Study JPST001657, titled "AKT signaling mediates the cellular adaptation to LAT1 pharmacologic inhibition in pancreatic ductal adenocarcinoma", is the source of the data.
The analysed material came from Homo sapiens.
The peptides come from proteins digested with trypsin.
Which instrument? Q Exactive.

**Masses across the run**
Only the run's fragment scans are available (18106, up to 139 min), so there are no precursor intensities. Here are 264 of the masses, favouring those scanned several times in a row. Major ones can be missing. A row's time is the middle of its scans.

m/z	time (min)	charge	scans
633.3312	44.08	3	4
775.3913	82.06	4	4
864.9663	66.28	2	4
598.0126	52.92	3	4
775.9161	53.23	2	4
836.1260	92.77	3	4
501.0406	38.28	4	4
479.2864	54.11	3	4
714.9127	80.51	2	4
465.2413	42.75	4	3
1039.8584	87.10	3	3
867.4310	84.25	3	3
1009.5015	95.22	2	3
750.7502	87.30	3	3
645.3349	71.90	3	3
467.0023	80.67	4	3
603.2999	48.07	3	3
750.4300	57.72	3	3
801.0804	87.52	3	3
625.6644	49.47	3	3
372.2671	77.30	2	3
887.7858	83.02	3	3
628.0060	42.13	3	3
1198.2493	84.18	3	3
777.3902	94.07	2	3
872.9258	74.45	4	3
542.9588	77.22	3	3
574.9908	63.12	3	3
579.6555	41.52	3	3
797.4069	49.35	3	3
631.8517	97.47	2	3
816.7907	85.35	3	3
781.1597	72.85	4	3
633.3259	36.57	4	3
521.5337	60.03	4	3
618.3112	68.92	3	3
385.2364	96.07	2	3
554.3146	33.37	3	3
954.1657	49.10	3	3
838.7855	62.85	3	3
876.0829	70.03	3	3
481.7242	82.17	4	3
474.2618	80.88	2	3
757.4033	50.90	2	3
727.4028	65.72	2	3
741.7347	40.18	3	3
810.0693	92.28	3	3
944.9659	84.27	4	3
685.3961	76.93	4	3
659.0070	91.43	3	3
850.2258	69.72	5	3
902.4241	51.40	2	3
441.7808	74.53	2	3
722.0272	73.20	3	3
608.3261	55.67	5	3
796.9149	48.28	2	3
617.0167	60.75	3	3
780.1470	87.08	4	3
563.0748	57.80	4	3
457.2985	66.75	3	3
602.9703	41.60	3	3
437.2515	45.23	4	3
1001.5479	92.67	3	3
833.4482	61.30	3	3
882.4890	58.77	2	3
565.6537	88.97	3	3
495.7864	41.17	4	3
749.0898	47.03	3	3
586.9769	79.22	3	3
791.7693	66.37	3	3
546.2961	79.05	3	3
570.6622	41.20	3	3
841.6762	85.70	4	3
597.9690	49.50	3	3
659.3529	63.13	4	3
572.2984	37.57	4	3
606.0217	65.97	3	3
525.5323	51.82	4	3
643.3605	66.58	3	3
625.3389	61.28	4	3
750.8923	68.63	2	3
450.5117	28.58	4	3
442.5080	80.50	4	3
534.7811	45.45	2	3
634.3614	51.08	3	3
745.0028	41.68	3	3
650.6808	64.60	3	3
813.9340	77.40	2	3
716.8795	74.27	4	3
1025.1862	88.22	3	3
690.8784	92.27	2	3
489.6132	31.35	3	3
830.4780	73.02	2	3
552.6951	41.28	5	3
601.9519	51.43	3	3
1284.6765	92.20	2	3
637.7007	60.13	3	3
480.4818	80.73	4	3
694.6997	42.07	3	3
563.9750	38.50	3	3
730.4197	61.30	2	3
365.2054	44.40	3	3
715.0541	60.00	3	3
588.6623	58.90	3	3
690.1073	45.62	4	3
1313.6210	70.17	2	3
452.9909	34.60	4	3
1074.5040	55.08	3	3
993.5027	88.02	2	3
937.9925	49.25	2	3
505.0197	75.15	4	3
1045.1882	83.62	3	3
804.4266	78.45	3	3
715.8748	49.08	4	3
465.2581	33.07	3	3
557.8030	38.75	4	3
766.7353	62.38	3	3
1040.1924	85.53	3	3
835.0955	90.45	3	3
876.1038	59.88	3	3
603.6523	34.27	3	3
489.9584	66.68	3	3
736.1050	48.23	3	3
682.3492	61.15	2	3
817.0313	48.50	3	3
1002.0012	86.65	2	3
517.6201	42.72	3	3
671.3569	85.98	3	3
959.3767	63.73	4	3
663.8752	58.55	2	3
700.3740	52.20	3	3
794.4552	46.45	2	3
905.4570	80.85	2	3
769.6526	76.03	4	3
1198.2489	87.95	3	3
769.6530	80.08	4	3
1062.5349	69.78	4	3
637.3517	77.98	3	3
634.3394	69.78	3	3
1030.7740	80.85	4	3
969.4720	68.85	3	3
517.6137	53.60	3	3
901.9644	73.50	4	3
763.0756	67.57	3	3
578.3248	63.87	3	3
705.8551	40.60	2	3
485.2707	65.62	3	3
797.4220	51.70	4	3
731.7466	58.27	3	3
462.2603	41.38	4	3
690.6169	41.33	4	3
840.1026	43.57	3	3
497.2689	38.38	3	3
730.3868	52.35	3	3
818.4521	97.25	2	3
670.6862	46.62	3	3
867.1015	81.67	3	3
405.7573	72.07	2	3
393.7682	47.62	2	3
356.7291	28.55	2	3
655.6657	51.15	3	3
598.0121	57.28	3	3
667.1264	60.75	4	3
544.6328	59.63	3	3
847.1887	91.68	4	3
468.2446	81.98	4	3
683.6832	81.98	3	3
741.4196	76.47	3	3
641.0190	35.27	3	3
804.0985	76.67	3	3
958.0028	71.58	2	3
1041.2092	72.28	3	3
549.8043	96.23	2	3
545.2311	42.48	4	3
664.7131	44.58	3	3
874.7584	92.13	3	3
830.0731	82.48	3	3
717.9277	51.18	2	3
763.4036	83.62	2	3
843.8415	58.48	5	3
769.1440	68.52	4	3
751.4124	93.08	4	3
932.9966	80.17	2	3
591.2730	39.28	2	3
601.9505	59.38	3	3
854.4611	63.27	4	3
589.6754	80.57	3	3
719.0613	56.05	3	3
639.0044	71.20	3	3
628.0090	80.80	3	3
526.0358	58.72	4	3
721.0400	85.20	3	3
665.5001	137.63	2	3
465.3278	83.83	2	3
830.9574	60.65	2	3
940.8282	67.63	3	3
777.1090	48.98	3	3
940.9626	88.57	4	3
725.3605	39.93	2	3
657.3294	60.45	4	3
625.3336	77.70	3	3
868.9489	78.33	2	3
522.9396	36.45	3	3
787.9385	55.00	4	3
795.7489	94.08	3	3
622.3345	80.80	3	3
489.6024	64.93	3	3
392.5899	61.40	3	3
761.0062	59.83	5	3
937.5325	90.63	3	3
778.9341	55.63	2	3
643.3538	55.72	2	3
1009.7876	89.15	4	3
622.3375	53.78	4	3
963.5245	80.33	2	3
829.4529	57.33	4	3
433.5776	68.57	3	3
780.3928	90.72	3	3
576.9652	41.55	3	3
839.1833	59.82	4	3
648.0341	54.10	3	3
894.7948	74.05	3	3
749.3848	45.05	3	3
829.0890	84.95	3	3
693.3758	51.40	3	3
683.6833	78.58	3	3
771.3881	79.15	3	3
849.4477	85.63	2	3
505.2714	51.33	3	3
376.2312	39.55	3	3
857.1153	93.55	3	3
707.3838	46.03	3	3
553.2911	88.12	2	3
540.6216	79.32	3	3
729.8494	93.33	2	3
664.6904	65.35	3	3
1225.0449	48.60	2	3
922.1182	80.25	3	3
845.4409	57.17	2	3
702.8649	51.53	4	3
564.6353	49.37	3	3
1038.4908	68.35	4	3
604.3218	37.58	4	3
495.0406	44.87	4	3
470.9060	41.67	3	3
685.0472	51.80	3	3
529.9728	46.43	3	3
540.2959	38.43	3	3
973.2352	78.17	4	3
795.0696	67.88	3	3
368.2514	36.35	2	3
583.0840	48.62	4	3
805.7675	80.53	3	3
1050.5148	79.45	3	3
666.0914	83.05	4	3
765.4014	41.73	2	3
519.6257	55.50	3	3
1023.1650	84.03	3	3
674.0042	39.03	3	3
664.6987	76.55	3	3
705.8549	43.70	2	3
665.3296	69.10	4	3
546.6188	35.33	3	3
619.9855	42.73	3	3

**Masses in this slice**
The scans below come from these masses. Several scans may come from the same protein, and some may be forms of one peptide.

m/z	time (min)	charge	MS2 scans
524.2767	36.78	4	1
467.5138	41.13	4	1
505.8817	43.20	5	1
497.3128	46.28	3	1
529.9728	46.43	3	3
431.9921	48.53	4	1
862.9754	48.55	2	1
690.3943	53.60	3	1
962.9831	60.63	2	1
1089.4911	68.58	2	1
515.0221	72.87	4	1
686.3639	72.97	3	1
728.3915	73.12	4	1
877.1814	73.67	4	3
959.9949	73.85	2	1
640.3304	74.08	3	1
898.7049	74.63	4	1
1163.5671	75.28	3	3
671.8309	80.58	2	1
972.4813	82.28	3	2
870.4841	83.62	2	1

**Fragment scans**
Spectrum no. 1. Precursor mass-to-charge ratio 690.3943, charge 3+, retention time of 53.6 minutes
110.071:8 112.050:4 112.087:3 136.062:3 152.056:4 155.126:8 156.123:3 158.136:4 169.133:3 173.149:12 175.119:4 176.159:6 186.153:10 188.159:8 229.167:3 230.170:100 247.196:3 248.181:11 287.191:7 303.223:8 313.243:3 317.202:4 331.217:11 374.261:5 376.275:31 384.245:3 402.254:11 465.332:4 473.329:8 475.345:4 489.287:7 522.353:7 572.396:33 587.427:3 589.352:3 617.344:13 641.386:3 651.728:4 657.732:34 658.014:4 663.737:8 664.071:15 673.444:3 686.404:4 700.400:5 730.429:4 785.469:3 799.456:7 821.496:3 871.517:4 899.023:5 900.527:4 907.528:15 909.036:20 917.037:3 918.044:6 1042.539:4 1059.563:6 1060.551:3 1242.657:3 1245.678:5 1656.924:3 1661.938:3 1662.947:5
Sequence: [TMT6plex]-TASQLS[Phospho]ENK[TMT6plex]PVK[TMT6plex]
Confidence: very high, 99%
Source protein: NK-tumor recognition protein (NKTR, P30414)
Marked peaks: 230.170: tag ion, 303.223: a1, 331.217: b1, 374.261: a2, 376.275: y1, 384.245: b2-H2O, 402.254: b2, 465.332: y4^2, 475.345: y2, 489.287: b3, 522.353: y5^2, 572.396: y3, 589.352: a4, 617.344: b4, 657.732: precursor-H3PO4^3, 700.400: b9-H3PO4^2, 730.429: b5, 785.469: y10-H3PO4^2, 799.456: b6-H3PO4, 1042.539: b8-H3PO4

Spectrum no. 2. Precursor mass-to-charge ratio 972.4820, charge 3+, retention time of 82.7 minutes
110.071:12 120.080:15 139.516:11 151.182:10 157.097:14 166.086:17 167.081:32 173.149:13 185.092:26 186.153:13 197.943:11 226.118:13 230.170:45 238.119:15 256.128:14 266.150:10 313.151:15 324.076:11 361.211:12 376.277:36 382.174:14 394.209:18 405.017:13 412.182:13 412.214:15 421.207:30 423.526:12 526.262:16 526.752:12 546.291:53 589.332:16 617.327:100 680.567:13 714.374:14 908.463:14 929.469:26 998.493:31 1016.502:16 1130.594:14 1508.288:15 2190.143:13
Sequence: [TMT6plex]-MGQAPSQSLLPPAQDQPRSPVPS[Phospho]AF
Confidence: low, 45%
Could also be: [TMT6plex]-MGQAPSQSLLPPAQDQPRS[Phospho]PVPSAF (low, 40%); [TMT6plex]-MGQAPSQSLLPPAQDQPRPS[Phospho]VPSAF (very low, 5%)
Source protein: Serine/arginine repetitive matrix protein 2 (SRRM2, Q9UQ35)
Marked peaks for the leading candidate: 120.080: F immonium, 166.086: y1, 230.170: tag ion, 238.119: int APS-H2O, 256.128: int APS, 266.150: int PPA, 313.151: int PSQ, 361.211: b1, 394.209: int PPAQ, 412.182: int PAQD, 546.291: b3, 589.332: a4, 617.327: b4, 714.374: b5, 929.469: b7, 998.493: b8-H2O, 1016.502: b8

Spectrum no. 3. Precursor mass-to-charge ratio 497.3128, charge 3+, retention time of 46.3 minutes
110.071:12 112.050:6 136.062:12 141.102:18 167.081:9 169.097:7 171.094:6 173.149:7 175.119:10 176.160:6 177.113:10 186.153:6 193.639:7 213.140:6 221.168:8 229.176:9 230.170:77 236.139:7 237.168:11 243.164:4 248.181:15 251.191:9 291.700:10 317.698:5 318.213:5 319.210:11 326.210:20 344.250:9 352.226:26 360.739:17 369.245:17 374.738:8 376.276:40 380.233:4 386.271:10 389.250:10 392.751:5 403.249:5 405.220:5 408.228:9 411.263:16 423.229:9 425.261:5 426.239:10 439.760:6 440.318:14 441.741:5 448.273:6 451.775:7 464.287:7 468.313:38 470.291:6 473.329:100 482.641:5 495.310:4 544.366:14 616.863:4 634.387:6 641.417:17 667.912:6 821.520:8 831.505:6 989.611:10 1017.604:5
Sequence: none found

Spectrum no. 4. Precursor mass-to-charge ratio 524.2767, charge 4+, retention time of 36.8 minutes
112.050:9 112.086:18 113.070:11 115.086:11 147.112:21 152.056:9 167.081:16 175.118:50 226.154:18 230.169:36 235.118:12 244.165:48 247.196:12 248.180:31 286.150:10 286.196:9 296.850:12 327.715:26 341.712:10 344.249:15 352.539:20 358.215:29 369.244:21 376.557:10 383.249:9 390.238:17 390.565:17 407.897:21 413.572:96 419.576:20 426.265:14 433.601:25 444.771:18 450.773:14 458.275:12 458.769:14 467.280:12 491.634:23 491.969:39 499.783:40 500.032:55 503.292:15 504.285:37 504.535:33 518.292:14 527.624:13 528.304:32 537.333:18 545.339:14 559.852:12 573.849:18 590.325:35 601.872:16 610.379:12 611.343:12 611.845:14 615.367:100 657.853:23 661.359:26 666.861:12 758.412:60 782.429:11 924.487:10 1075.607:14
Sequence: [TMT6plex]-RPAQPHRPS[Phospho]PASSLQR
Confidence: very high, 99%
Source protein: SH3 and PX domain-containing protein 2A (SH3PXD2A, Q5TCZ1)
Marked peaks: 112.086: R-NH3 immonium, 175.118: y1, 230.169: tag ion, 286.150: y2-NH3, 341.712: b4^2, 358.215: b7^3, 390.238: b5^2, 390.565: b8^3, 458.769: b6^2, 499.783: precursor-H3PO4^4, 500.032: precursor-H3PO4^4 iso1, 503.292: y4, 528.304: b7-NH3^2, 537.333: b3-NH3, 590.325: y5, 657.853: y12-H3PO4^2, 661.359: y6, 758.412: y7, 924.487: y9-H3PO4

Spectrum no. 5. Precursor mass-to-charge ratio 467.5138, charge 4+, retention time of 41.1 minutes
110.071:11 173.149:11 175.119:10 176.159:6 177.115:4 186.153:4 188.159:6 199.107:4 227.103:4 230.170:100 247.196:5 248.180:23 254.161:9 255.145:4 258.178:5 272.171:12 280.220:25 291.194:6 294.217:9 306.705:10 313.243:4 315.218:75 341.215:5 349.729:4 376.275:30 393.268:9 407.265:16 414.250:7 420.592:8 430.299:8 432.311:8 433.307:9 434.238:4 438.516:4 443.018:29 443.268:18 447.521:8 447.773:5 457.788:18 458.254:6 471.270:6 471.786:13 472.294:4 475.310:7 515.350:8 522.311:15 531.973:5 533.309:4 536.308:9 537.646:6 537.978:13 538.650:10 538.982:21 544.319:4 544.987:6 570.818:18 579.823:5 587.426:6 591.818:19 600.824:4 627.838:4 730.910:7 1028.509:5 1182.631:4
Sequence: [TMT6plex]-K[TMT6plex]PEEES[Phospho]PRK[TMT6plex]
Confidence: very high, 99%
Source protein: Nuclear autoantigenic sperm protein (NASP, P49321)
Marked peaks: 230.170: tag ion, 258.178: y2-NH3^2, 294.217: b1^2, 306.705: y3-NH3^2, 315.218: y3^2, 349.729: y4-H3PO4^2, 376.275: y1, 407.265: b3^2, 414.250: y5-H3PO4^2, 443.018: precursor-H3PO4^4, 443.268: precursor-H3PO4^4 iso1, 471.786: b4^2, 515.350: y2-NH3, 536.308: b5^2, 570.818: b6-H3PO4^2, 587.426: b1, 591.818: y8-H3PO4^2, 1182.631: y8-H3PO4

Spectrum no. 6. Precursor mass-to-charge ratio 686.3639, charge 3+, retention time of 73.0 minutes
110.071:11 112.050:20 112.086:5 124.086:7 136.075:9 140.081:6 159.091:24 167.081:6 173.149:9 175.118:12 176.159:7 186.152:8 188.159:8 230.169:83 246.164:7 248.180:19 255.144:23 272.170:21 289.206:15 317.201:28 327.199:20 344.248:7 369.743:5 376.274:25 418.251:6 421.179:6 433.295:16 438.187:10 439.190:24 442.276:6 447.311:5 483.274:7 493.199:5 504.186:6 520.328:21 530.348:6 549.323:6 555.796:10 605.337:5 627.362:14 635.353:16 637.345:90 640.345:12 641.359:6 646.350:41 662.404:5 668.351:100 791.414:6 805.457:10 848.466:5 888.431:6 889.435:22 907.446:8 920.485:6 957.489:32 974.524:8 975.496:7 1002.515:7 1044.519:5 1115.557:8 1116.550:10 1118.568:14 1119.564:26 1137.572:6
Sequence: [TMT6plex]-GYVLGETSNLPS[Phospho]PGK[TMT6plex]
Confidence: low, 55%
Could also be: [TMT6plex]-GYVLGET[Phospho]SNLPSPGK[TMT6plex] (very low, 20%); [TMT6plex]-GYVLGETS[Phospho]NLPSPGK[TMT6plex] (very low, 15%)
The doubt is over which residue is modified.
Source protein: DNA-dependent metalloprotease SPRTN (SPRTN, Q9H040)
Marked peaks for the leading candidate: 136.075: Y immonium, 230.169: tag ion, 376.274: y1, 433.295: y2, 530.348: y3, 549.323: b3, 662.404: b4, 848.466: b6

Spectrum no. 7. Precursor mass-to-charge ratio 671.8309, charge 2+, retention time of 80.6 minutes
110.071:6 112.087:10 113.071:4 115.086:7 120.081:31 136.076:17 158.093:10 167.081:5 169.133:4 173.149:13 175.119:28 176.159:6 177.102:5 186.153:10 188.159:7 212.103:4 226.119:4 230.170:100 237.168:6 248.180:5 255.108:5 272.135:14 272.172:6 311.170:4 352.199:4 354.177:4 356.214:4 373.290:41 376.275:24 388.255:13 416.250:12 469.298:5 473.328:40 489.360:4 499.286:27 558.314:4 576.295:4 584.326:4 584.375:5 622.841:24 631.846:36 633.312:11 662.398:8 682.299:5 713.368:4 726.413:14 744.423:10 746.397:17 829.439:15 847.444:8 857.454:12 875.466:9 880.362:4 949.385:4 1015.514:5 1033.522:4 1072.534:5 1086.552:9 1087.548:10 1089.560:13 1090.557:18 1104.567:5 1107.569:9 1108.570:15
Sequence: [TMT6plex]-WT[Phospho]LGGMVNR
Confidence: very high, 99%
Source protein: SH3 and PX domain-containing protein 2A (SH3PXD2A, Q5TCZ1)
Marked peaks: 112.087: R-NH3 immonium, 158.093: y1-NH3, 175.119: y1, 230.170: tag ion, 272.135: y2-NH3, 388.255: a1, 416.250: b1, 499.286: b2-H3PO4, 576.295: y5, 622.841: precursor-H3PO4^2, 633.312: y6, 726.413: b5-H3PO4, 746.397: y7, 829.439: y8-H3PO4, 857.454: b6-H3PO4

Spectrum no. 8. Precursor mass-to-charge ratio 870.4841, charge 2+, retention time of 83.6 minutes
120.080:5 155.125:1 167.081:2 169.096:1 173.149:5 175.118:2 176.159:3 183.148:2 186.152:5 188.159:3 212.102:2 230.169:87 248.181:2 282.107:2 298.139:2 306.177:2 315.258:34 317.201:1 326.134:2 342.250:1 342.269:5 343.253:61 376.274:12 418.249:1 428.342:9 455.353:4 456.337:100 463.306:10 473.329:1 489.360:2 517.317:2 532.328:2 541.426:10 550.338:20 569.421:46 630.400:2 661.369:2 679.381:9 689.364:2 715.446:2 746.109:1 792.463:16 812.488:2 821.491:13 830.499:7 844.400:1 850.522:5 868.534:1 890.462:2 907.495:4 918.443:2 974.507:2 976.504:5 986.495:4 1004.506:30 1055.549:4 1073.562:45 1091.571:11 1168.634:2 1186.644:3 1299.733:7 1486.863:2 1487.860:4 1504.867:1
Sequence: [TMT6plex]-ILIPS[Phospho]DIESSK[TMT6plex]
Confidence: very high, 99%
Source protein: NK-tumor recognition protein (NKTR, P30414)
Marked peaks: 230.169: tag ion, 315.258: a1, 343.253: b1, 376.274: y1, 428.342: a2, 456.337: b2, 463.306: y2, 532.328: y3-H2O, 541.426: a3, 550.338: y3, 569.421: b3, 661.369: y4-H2O, 679.381: y4, 792.463: y5, 821.491: precursor-H3PO4^2, 850.522: b6-H3PO4, 890.462: y6-NH3, 907.495: y6, 976.504: y7-H3PO4, 1073.562: y8-H3PO4, 1186.644: y9-H3PO4, 1299.733: y10-H3PO4

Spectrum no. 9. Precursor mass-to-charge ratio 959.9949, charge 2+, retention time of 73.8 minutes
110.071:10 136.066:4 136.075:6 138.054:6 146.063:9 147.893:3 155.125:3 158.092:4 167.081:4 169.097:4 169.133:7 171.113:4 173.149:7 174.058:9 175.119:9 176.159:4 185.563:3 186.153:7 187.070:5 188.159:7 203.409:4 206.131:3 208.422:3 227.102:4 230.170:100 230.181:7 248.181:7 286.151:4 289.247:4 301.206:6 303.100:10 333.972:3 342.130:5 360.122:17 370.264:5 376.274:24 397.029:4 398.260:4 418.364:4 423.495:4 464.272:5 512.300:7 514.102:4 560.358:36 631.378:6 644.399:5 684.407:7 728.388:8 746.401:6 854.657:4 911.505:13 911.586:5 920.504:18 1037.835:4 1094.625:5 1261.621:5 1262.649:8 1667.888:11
Sequence: [Acetyl]-MEGISNFK[TMT6plex]T[Phospho]PSK[TMT6plex]
Confidence: high, 90%
Could also be: [Acetyl]-MEGIS[Phospho]NFK[TMT6plex]TPSK[TMT6plex] (very low, 5%)
The doubt is over which residue is modified.
Source protein: Lymphokine-activated killer T-cell-originated protein kinase (PBK, Q96KB5)
Marked peaks for the leading candidate: 146.063: a1, 174.058: b1, 230.170: tag ion, 303.100: b2, 360.122: b3, 376.274: y1, 560.358: y3

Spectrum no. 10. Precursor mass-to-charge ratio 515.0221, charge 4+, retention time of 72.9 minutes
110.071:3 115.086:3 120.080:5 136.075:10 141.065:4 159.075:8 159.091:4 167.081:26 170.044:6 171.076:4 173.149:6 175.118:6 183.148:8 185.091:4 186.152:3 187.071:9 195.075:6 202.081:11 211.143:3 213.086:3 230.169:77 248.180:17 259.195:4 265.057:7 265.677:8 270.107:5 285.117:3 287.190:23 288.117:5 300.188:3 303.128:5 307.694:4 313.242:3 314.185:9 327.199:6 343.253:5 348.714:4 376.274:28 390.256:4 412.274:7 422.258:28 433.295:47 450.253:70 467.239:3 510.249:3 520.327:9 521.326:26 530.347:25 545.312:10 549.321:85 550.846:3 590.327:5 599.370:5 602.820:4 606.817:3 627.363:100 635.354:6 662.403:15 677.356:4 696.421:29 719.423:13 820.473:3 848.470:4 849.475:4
Sequence: [TMT6plex]-GYVLGETSNLPS[Phospho]PGK[TMT6plex]
Confidence: very high, 99%
Source protein: DNA-dependent metalloprotease SPRTN (SPRTN, Q9H040)
Marked peaks: 136.075: Y immonium, 159.075: int GE-CO, 183.148: int LP-CO, 187.071: int GE, 202.081: int SN, 211.143: int LP, 230.169: tag ion, 259.195: a1, 265.057: int PS[Phospho], 265.677: y3^2, 270.107: int GET-H2O, 285.117: int TSN-H2O, 287.190: b1, 288.117: int GET, 300.188: y4-H3PO4^2, 303.128: int TSN, 348.714: y5-H3PO4^2, 376.274: y1, 422.258: a2, 433.295: y2, 450.253: b2, 521.326: a3, 530.347: y3, 549.321: b3, 599.370: y4-H3PO4, 662.403: b4, 696.421: y5-H3PO4, 719.423: b5, 820.473: a6, 848.470: b6, 849.475: b6 iso1

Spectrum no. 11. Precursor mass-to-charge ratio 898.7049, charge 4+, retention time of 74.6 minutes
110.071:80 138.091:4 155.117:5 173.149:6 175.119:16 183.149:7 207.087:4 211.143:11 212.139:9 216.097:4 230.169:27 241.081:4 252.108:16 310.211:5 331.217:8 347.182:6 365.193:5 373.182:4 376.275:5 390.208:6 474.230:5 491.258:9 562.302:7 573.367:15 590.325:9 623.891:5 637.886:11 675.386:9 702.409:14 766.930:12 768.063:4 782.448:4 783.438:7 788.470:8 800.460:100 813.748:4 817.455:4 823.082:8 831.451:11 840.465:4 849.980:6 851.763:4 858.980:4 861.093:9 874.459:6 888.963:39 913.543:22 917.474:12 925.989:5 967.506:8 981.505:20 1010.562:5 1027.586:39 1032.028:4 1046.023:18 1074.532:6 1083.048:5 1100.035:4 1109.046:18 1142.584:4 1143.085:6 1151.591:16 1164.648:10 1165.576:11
Sequence: [TMT6plex]-TGSSLLK[TMT6plex]EEEEDGQEGS[Phospho]IHNLPLVTSQR
Confidence: very high, 99%
Source protein: WD repeat and HMG-box DNA-binding protein 1 (WDHD1, O75717)
Marked peaks: 110.071: H immonium, 175.119: y1, 183.149: int LP-CO, 211.143: int LP, 216.097: int SQ, 230.169: tag ion, 252.108: int HN, 310.211: int PLV, 331.217: b1, 365.193: int IHN, 373.182: y3-NH3, 390.208: y3, 474.230: y4-NH3, 491.258: y4, 562.302: b4, 573.367: b7^2, 590.325: y5, 637.886: b8^2, 675.386: b5, 702.409: b9^2, 766.930: b10^2, 782.448: y7-H2O, 783.438: y7-NH3, 788.470: b6, 800.460: y7, 831.451: b11^2, 888.963: b12^2, 913.543: y8, 917.474: b13^2, 981.505: b14^2, 1010.562: y9-NH3, 1027.586: y9, 1046.023: b15^2, 1074.532: b16^2, 1109.046: b17-H3PO4^2, 1164.648: y10

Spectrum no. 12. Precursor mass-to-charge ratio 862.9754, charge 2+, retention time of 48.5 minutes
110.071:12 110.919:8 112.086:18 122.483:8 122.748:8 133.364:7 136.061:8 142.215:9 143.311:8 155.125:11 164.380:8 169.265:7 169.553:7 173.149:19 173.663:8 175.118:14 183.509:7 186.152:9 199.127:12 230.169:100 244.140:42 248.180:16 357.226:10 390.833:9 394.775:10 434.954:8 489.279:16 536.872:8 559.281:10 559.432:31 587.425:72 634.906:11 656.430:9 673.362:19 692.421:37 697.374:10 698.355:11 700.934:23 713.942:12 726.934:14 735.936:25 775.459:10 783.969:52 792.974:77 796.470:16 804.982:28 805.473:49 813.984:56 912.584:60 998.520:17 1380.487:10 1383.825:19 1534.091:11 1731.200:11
Sequence: [TMT6plex]-K[TMT6plex]PIDSLRDS[Phospho]R
Confidence: very high, 98%
Source protein: Serine/arginine repetitive matrix protein 2 (SRRM2, Q9UQ35)
Marked peaks: 112.086: R-NH3 immonium, 175.118: y1, 230.169: tag ion, 244.140: y2-H3PO4, 559.432: a1, 587.425: b1, 634.906: b7^2, 692.421: b8^2, 726.934: b9-H3PO4^2, 813.984: precursor-H3PO4^2, 912.584: b4, 1383.825: b8

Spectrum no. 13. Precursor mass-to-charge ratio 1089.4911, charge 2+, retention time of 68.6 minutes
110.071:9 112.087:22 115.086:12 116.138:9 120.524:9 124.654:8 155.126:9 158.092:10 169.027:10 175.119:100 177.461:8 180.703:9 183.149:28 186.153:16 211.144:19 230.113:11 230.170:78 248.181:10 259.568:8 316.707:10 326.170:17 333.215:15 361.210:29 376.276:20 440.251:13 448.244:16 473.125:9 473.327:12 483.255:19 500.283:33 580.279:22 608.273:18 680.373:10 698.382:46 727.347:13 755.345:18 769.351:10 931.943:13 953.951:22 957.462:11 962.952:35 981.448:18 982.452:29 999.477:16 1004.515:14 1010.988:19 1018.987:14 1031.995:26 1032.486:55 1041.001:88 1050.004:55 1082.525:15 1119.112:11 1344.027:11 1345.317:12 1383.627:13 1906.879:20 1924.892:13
Sequence: [TMT6plex]-MSC[Carbamidomethyl]FSRPSMS[Phospho]PTPLDR
Confidence: high, 95%
Could also be: [TMT6plex]-MSC[Carbamidomethyl]FSRPS[Phospho]MSPTPLDR (very low, 5%)
The doubt is over which residue is modified.
Source protein: Serine/arginine repetitive matrix protein 2 (SRRM2, Q9UQ35)
Marked peaks for the leading candidate: 112.087: R-NH3 immonium, 158.092: y1-NH3, 175.119: y1, 230.170: tag ion, 326.170: int PLD, 333.215: a1, 361.210: b1, 448.244: b2, 483.255: y4-NH3, 500.283: y4, 580.279: a3, 608.273: b3, 680.373: y6-H2O, 698.382: y6, 727.347: a4, 755.345: b4, 981.448: b6-NH3, 1082.525: y10-H3PO4

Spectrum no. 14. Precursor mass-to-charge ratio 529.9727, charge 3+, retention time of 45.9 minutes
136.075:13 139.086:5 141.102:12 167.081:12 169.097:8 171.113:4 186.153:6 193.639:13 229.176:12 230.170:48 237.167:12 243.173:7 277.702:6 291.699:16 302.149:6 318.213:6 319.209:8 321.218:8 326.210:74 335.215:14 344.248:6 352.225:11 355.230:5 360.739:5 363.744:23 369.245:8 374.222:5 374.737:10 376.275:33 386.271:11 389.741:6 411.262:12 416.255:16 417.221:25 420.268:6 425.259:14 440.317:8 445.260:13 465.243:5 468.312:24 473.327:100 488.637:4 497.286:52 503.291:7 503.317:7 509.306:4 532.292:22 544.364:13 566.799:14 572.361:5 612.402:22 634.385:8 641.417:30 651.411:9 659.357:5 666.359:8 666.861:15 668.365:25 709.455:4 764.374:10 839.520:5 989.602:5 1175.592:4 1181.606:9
Sequence: [TMT6plex]-RVPS[Phospho]PTPAPK[TMT6plex]
Confidence: very high, 99%
Source protein: Serine/arginine repetitive matrix protein 2 (SRRM2, Q9UQ35)
Marked peaks: 141.102: int PA-CO, 169.097: int PA, 193.639: b1^2, 230.170: tag ion, 237.167: y2^2, 243.173: b2^2, 291.699: b3^2, 326.210: b4-H3PO4^2, 374.737: b5-H3PO4^2, 376.275: y1, 386.271: b1, 425.259: b6-H3PO4^2, 465.243: b6-H2O^2, 468.312: b2-NH3, 473.327: y2, 509.306: b8-H3PO4^2, 544.364: y3, 641.417: y4, 651.411: b4-H3PO4, 839.520: y6

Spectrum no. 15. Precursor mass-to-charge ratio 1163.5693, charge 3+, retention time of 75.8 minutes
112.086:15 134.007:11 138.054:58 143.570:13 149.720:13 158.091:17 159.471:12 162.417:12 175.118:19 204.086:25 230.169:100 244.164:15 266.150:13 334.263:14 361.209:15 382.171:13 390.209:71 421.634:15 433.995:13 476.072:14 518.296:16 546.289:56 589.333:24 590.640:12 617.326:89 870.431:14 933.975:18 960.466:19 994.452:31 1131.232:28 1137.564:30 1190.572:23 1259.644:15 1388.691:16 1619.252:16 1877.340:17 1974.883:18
Sequence: [TMT6plex]-MGQAPSQSLLPPAQDQPRS[Phospho]PVPSAFSDQSR
Confidence: very low, 30%
Could also be: [TMT6plex]-MGQAPS[Phospho]QSLLPPAQDQPRSPVPSAFSDQSR (very low, 15%); [TMT6plex]-MGQAPSQS[Phospho]LLPPAQDQPRSPVPSAFSDQSR (very low, 10%); none of these (low, 45%)
The doubt is over which residue is modified.
Source protein: Serine/arginine repetitive matrix protein 2 (SRRM2, Q9UQ35), if the peptide is right
Marked peaks for the leading candidate: 112.086: R-NH3 immonium, 158.091: y1-NH3, 175.118: y1, 230.169: tag ion, 266.150: int PPA, 361.209: b1, 390.209: y3, 518.296: a3, 546.289: b3, 589.333: a4, 617.326: b4, 994.452: y9, 1190.572: y11

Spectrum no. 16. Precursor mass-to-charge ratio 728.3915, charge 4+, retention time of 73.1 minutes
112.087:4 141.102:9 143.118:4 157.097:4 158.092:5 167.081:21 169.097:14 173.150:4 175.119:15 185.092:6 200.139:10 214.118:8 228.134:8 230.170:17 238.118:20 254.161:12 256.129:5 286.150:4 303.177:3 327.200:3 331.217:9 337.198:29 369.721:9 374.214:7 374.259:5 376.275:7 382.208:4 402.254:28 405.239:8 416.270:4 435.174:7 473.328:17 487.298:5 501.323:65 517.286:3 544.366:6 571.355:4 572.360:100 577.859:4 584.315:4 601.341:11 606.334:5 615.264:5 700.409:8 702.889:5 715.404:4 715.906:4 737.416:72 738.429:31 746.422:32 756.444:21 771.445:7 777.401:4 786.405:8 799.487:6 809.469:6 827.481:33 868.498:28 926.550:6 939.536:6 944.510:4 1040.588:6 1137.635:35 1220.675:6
Sequence: [TMT6plex]-TAVAPSAVNLADPRT[Phospho]PTAPAVNLAGAR
Confidence: high, 95%
Source protein: Serine/arginine repetitive matrix protein 2 (SRRM2, Q9UQ35)
Marked peaks: 112.087: R-NH3 immonium, 141.102: int AP-CO, 157.097: int PS-CO, 158.092: y1-NH3, 167.081: int PS-H2O, 169.097: int AP, 175.119: y1, 185.092: int PS, 200.139: int NL-CO, 214.118: int VN, 228.134: int NL, 230.170: tag ion, 238.118: int APS-H2O, 254.161: int PR, 256.129: int APS, 286.150: y3-NH3, 303.177: y3, 327.200: int VNL, 331.217: b1, 374.214: y4, 374.259: a2, 382.208: int PAVN, 402.254: b2, 435.174: int PRT[Phospho], 473.328: a3, 487.298: y5, 501.323: b3, 544.366: a4, 572.360: b4, 584.315: y6-NH3, 601.341: y6, 700.409: y7, 737.416: y15-H3PO4^2, 738.429: b6-H2O, 756.444: b6, 771.445: y8, 777.401: y15-H2O^2, 786.405: y15^2, 799.487: a7, 809.469: b7-H2O, 827.481: b7, 868.498: y9, 926.550: b8, 939.536: y10, 1040.588: b9, 1137.635: y12, 1220.675: y13-H3PO4

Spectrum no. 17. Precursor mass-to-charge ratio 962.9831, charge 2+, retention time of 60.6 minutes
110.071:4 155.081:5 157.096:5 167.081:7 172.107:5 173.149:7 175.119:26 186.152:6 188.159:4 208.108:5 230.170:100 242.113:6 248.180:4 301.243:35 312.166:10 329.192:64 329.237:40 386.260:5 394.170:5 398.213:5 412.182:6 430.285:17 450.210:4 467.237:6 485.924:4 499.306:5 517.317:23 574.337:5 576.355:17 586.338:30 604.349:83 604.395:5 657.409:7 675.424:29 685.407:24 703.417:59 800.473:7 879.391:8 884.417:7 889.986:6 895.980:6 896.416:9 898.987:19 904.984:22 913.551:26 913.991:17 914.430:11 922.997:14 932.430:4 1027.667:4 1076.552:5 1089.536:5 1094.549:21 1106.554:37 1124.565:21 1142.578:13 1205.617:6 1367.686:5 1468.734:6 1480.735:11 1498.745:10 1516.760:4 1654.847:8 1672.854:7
Sequence: [TMT6plex]-VTSSVPLPSGSTSS[Phospho]PGR
Confidence: high, 85%
Could also be: none of these (very low, 15%)
Source protein: Sorting nexin-17 (SNX17, Q15036)
Marked peaks: 155.081: int PG, 175.119: y1, 230.170: tag ion, 242.113: int PSG, 301.243: a1, 312.166: y3-NH3, 329.192: y3, 329.237: b1, 398.213: y4-H3PO4, 430.285: b2, 499.306: b3-H2O, 517.317: b3, 576.355: a4, 586.338: b4-H2O, 604.349: b4, 675.424: a5, 685.407: b5-H2O, 703.417: b5, 800.473: b6, 913.551: b7, 913.991: precursor-H3PO4^2, 914.430: y10-H3PO4, 1124.565: y12-H3PO4, 1498.745: y16-H3PO4

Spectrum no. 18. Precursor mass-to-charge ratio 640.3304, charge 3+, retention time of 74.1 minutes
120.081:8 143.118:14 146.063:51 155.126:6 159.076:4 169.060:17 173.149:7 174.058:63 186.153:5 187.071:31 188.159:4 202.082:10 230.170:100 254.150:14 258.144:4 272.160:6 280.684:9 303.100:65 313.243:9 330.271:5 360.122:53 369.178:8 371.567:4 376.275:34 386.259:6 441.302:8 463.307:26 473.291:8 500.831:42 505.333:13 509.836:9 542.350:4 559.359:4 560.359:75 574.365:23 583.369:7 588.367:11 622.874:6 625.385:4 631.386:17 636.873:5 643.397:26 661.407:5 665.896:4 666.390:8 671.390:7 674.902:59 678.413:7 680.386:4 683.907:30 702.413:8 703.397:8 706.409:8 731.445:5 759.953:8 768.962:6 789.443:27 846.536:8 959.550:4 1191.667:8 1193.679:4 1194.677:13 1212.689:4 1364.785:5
The same neutral mass as scan 9, in a different charge state and at about the same time. Recurring here: that scan's b1, b2, b3, y1 and y3.
Sequence: [Acetyl]-MEGISNFK[TMT6plex]T[Phospho]PSK[TMT6plex]
Confidence: high, 95%
Source protein: Lymphokine-activated killer T-cell-originated protein kinase (PBK, Q96KB5)
Marked peaks: 120.081: F immonium, 146.063: a1, 159.076: int EG-CO, 169.060: int EG-H2O, 174.058: b1, 187.071: int EG, 202.082: int SN, 230.170: tag ion, 258.144: int GIS, 280.684: y3^2, 303.100: b2, 360.122: b3, 376.275: y1, 463.307: y2, 500.831: y5-H3PO4^2, 505.333: int FK[TMT6plex], 542.350: y3-H2O, 560.359: y3, 574.365: y6-H3PO4^2, 631.386: y7-H3PO4^2, 643.397: y4-H3PO4, 674.902: y8-H3PO4^2, 706.409: int SNFK[TMT6plex], 731.445: y9-H3PO4^2, 759.953: y10-H3PO4^2

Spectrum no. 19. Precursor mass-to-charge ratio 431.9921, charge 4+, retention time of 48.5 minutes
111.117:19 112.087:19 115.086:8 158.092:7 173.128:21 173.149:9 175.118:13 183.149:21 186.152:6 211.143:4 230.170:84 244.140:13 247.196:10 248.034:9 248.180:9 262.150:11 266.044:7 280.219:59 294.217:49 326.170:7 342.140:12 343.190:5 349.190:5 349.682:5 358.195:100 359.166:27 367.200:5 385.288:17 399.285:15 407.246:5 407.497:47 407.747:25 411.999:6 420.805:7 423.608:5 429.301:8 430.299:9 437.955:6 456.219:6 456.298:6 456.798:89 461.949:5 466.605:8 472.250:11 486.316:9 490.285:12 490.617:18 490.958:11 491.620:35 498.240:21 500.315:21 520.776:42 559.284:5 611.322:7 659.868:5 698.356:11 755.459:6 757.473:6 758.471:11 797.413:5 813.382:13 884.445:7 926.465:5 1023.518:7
Sequence: [TMT6plex]-K[TMT6plex]PIDSLRDS[Phospho]R
Confidence: very high, 98%
Source protein: Serine/arginine repetitive matrix protein 2 (SRRM2, Q9UQ35)
Marked peaks: 112.087: R-NH3 immonium, 158.092: y1-NH3, 175.118: y1, 183.149: int PI-CO, 211.143: int PI, 230.170: tag ion, 244.140: y2-H3PO4, 294.217: b1^2, 326.170: int PID, 358.195: y6-H3PO4^2, 359.166: y3-H3PO4, 399.285: b3^2, 407.497: precursor-H3PO4^4, 407.747: precursor-H3PO4^4 iso1, 423.608: b7^3, 456.798: b4^2, 461.949: b8^3, 472.250: y8-H3PO4^2, 500.315: b5^2, 520.776: y9-H3PO4^2

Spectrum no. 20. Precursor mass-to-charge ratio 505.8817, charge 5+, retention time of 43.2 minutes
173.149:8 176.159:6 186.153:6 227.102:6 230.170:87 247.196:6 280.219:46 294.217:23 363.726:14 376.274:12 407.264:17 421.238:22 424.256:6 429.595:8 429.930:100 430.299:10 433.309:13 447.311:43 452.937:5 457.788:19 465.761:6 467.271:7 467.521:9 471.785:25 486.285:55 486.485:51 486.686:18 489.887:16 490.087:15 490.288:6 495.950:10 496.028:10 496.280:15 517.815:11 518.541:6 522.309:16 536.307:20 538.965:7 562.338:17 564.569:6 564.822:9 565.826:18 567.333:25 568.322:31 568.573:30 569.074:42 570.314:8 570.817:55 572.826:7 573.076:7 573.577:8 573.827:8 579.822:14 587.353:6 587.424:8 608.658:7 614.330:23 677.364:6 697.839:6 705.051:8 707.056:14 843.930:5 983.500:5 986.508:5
Against scan 5, this peptide measures about 658.35 Da heavier. Shared peaks include scan 5's b1, b1^2, b3^2, b4^2, b5^2 and y1.
Sequence: [TMT6plex]-K[TMT6plex]PEEES[Phospho]PRK[TMT6plex]DDAK[TMT6plex]
Confidence: very high, 99%
Source protein: Nuclear autoantigenic sperm protein (NASP, P49321)
Marked peaks: 230.170: tag ion, 294.217: b1^2, 376.274: y1, 407.264: b3^2, 429.930: y7^3, 447.311: y2, 471.785: b4^2, 486.285: precursor-H3PO4^5, 486.485: precursor-H3PO4^5 iso1, 486.686: precursor-H3PO4^5 iso2, 517.815: y5^2, 536.307: b5^2, 562.338: y3, 570.817: b6-H3PO4^2, 587.353: y6-NH3^2, 587.424: b1, 677.364: y4

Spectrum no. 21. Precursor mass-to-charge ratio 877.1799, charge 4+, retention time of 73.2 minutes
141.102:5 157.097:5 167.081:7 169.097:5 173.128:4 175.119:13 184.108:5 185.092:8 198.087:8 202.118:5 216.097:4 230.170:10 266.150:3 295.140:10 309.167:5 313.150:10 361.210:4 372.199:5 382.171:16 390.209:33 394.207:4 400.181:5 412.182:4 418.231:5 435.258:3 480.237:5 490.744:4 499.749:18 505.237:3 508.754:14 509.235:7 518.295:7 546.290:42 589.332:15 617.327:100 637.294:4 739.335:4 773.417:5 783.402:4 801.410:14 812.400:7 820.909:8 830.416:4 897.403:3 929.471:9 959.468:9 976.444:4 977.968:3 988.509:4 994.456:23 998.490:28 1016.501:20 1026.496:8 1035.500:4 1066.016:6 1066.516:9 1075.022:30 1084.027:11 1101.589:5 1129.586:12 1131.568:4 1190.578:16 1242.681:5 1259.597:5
Sequence: [TMT6plex]-MGQAPS[Phospho]QSLLP[Oxidation]PAQDQPRSPVPSAFSDQSR with an M+1 precursor
Confidence: moderate, 70%
Could also be: [TMT6plex]-MGQAPS[Phospho]QSLLPPAQDQP[Oxidation]RSPVPSAFSDQSR with an M+1 precursor (very low, 10%); [TMT6plex]-MGQAPS[Phospho]QSLLPP[Oxidation]AQDQPRSPVPSAFSDQSR with an M+1 precursor (very low, 5%); none of these (very low, 15%)
The doubt is over which residue is modified.
Source protein: Serine/arginine repetitive matrix protein 2 (SRRM2, Q9UQ35)
Marked peaks for the leading candidate: 141.102: int AP-CO, 157.097: int SP-CO, 167.081: int SP-H2O, 169.097: int AP, 175.119: y1, 185.092: int SP, 198.087: int QS-H2O, 216.097: int QS, 230.170: tag ion, 361.210: b1, 372.199: y3-H2O, 390.209: y3, 412.182: int PAQD, 418.231: b2, 505.237: y4, 518.295: a3, 546.290: b3, 589.332: a4, 617.327: b4, 637.294: int PAQDQP, 739.335: y6, 783.402: b6-H3PO4, 820.909: y15-H2O^2, 897.403: y8, 976.444: y9-H2O, 977.968: y18-H2O^2, 994.456: y9, 998.490: b8-H3PO4, 1026.496: y19-H2O^2, 1035.500: y19^2, 1190.578: y11, 1259.597: y12-H2O

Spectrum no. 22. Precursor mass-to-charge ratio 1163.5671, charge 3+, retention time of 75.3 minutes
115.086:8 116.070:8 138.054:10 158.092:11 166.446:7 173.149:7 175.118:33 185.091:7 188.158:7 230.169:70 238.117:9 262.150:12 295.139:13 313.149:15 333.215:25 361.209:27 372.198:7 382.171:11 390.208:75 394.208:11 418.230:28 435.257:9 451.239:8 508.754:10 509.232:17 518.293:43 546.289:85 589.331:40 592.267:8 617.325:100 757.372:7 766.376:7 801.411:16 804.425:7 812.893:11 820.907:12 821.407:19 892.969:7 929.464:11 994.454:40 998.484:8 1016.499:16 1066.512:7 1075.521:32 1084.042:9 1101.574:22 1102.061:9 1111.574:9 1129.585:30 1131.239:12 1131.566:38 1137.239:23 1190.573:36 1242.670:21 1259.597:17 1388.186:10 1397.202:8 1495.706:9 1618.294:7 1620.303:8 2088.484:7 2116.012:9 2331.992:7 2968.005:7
Sequence: [TMT6plex]-MGQAPSQSLLPPAQDQPRS[Phospho]PVPSAFSDQSR
Confidence: very high, 99%
Source protein: Serine/arginine repetitive matrix protein 2 (SRRM2, Q9UQ35)
Marked peaks: 158.092: y1-NH3, 175.118: y1, 185.091: int PS, 230.169: tag ion, 262.150: y2, 295.139: int PSQ-H2O, 313.149: int PSQ, 333.215: a1, 361.209: b1, 372.198: y3-H2O, 390.208: y3, 394.208: int PPAQ, 418.230: b2, 509.232: int PPAQD, 518.293: a3, 546.289: b3, 589.331: a4, 592.267: y5, 617.325: b4, 801.411: b6, 820.907: y15-H3PO4^2, 821.407: y15-H3PO4^2 iso1, 929.464: b7, 994.454: y9, 998.484: b8-H2O, 1016.499: b8, 1075.521: y10-H2O, 1111.574: b9-H2O, 1129.585: b9, 1131.566: y21-H3PO4^2, 1190.573: y11, 1242.670: b10, 1259.597: y12-H3PO4

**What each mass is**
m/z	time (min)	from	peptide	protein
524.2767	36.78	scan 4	[TMT6plex]-RPAQPHRPS[Phospho]PASSLQR	SH3PXD2A
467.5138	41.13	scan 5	[TMT6plex]-K[TMT6plex]PEEES[Phospho]PRK[TMT6plex]	NASP
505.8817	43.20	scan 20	[TMT6plex]-K[TMT6plex]PEEES[Phospho]PRK[TMT6plex]DDAK[TMT6plex]	NASP
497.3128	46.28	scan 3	unknown	-
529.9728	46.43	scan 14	[TMT6plex]-RVPS[Phospho]PTPAPK[TMT6plex]	SRRM2
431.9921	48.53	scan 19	[TMT6plex]-K[TMT6plex]PIDSLRDS[Phospho]R	SRRM2
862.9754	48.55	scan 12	[TMT6plex]-K[TMT6plex]PIDSLRDS[Phospho]R	SRRM2
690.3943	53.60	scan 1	[TMT6plex]-TASQLS[Phospho]ENK[TMT6plex]PVK[TMT6plex]	NKTR
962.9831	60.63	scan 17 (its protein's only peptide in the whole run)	[TMT6plex]-VTSSVPLPSGSTSS[Phospho]PGR	SNX17 (rests on one peptide)
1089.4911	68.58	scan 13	[TMT6plex]-MSC[Carbamidomethyl]FSRPSMS[Phospho]PTPLDR (site uncertain)	SRRM2
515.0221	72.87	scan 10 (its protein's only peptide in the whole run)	[TMT6plex]-GYVLGETSNLPS[Phospho]PGK[TMT6plex]	SPRTN (rests on one peptide)
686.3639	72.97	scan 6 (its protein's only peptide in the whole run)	[TMT6plex]-GYVLGETSNLPS[Phospho]PGK[TMT6plex] (site uncertain)	SPRTN (rests on one peptide)
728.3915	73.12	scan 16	[TMT6plex]-TAVAPSAVNLADPRT[Phospho]PTAPAVNLAGAR	SRRM2
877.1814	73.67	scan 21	[TMT6plex]-MGQAPS[Phospho]QSLLP[Oxidation]PAQDQPRSPVPSAFSDQSR with an M+1 precursor (site uncertain)	SRRM2
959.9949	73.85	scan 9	[Acetyl]-MEGISNFK[TMT6plex]T[Phospho]PSK[TMT6plex] (site uncertain)	PBK
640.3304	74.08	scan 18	[Acetyl]-MEGISNFK[TMT6plex]T[Phospho]PSK[TMT6plex]	PBK
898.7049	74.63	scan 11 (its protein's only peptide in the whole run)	[TMT6plex]-TGSSLLK[TMT6plex]EEEEDGQEGS[Phospho]IHNLPLVTSQR	WDHD1 (rests on one peptide)
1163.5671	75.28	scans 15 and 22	[TMT6plex]-MGQAPSQSLLPPAQDQPRS[Phospho]PVPSAFSDQSR	SRRM2
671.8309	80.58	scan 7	[TMT6plex]-WT[Phospho]LGGMVNR	SH3PXD2A
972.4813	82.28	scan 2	[TMT6plex]-MGQAPSQSLLPPAQDQPRSPVPS[Phospho]AF (site uncertain)	SRRM2
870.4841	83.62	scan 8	[TMT6plex]-ILIPS[Phospho]DIESSK[TMT6plex]	NKTR

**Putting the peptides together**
- Scans 1 and 8: 2 peptides of NK-tumor recognition protein (NKTR, P30414). These scans cover residues 459-469 and 570-581 of its 1462 residues.
- Scans 2, 12, 13, 14, 16, 19, 21 and 22: 6 peptides of Serine/arginine repetitive matrix protein 2 (SRRM2, Q9UQ35). These scans cover residues 2114-2129, 2275-2301, 2431-2460, 2578-2587 and 2680-2689 of its 2752 residues. Scan 15 may belong here too.
- Scans 4 and 7: 2 peptides of SH3 and PX domain-containing protein 2A (SH3PXD2A, Q5TCZ1). These scans cover residues 255-263 and 585-600 of its 1133 residues.
- Scans 5 and 20: 2 peptides of Nuclear autoantigenic sperm protein (NASP, P49321). These scans cover residues 721-733 of its 788 residues.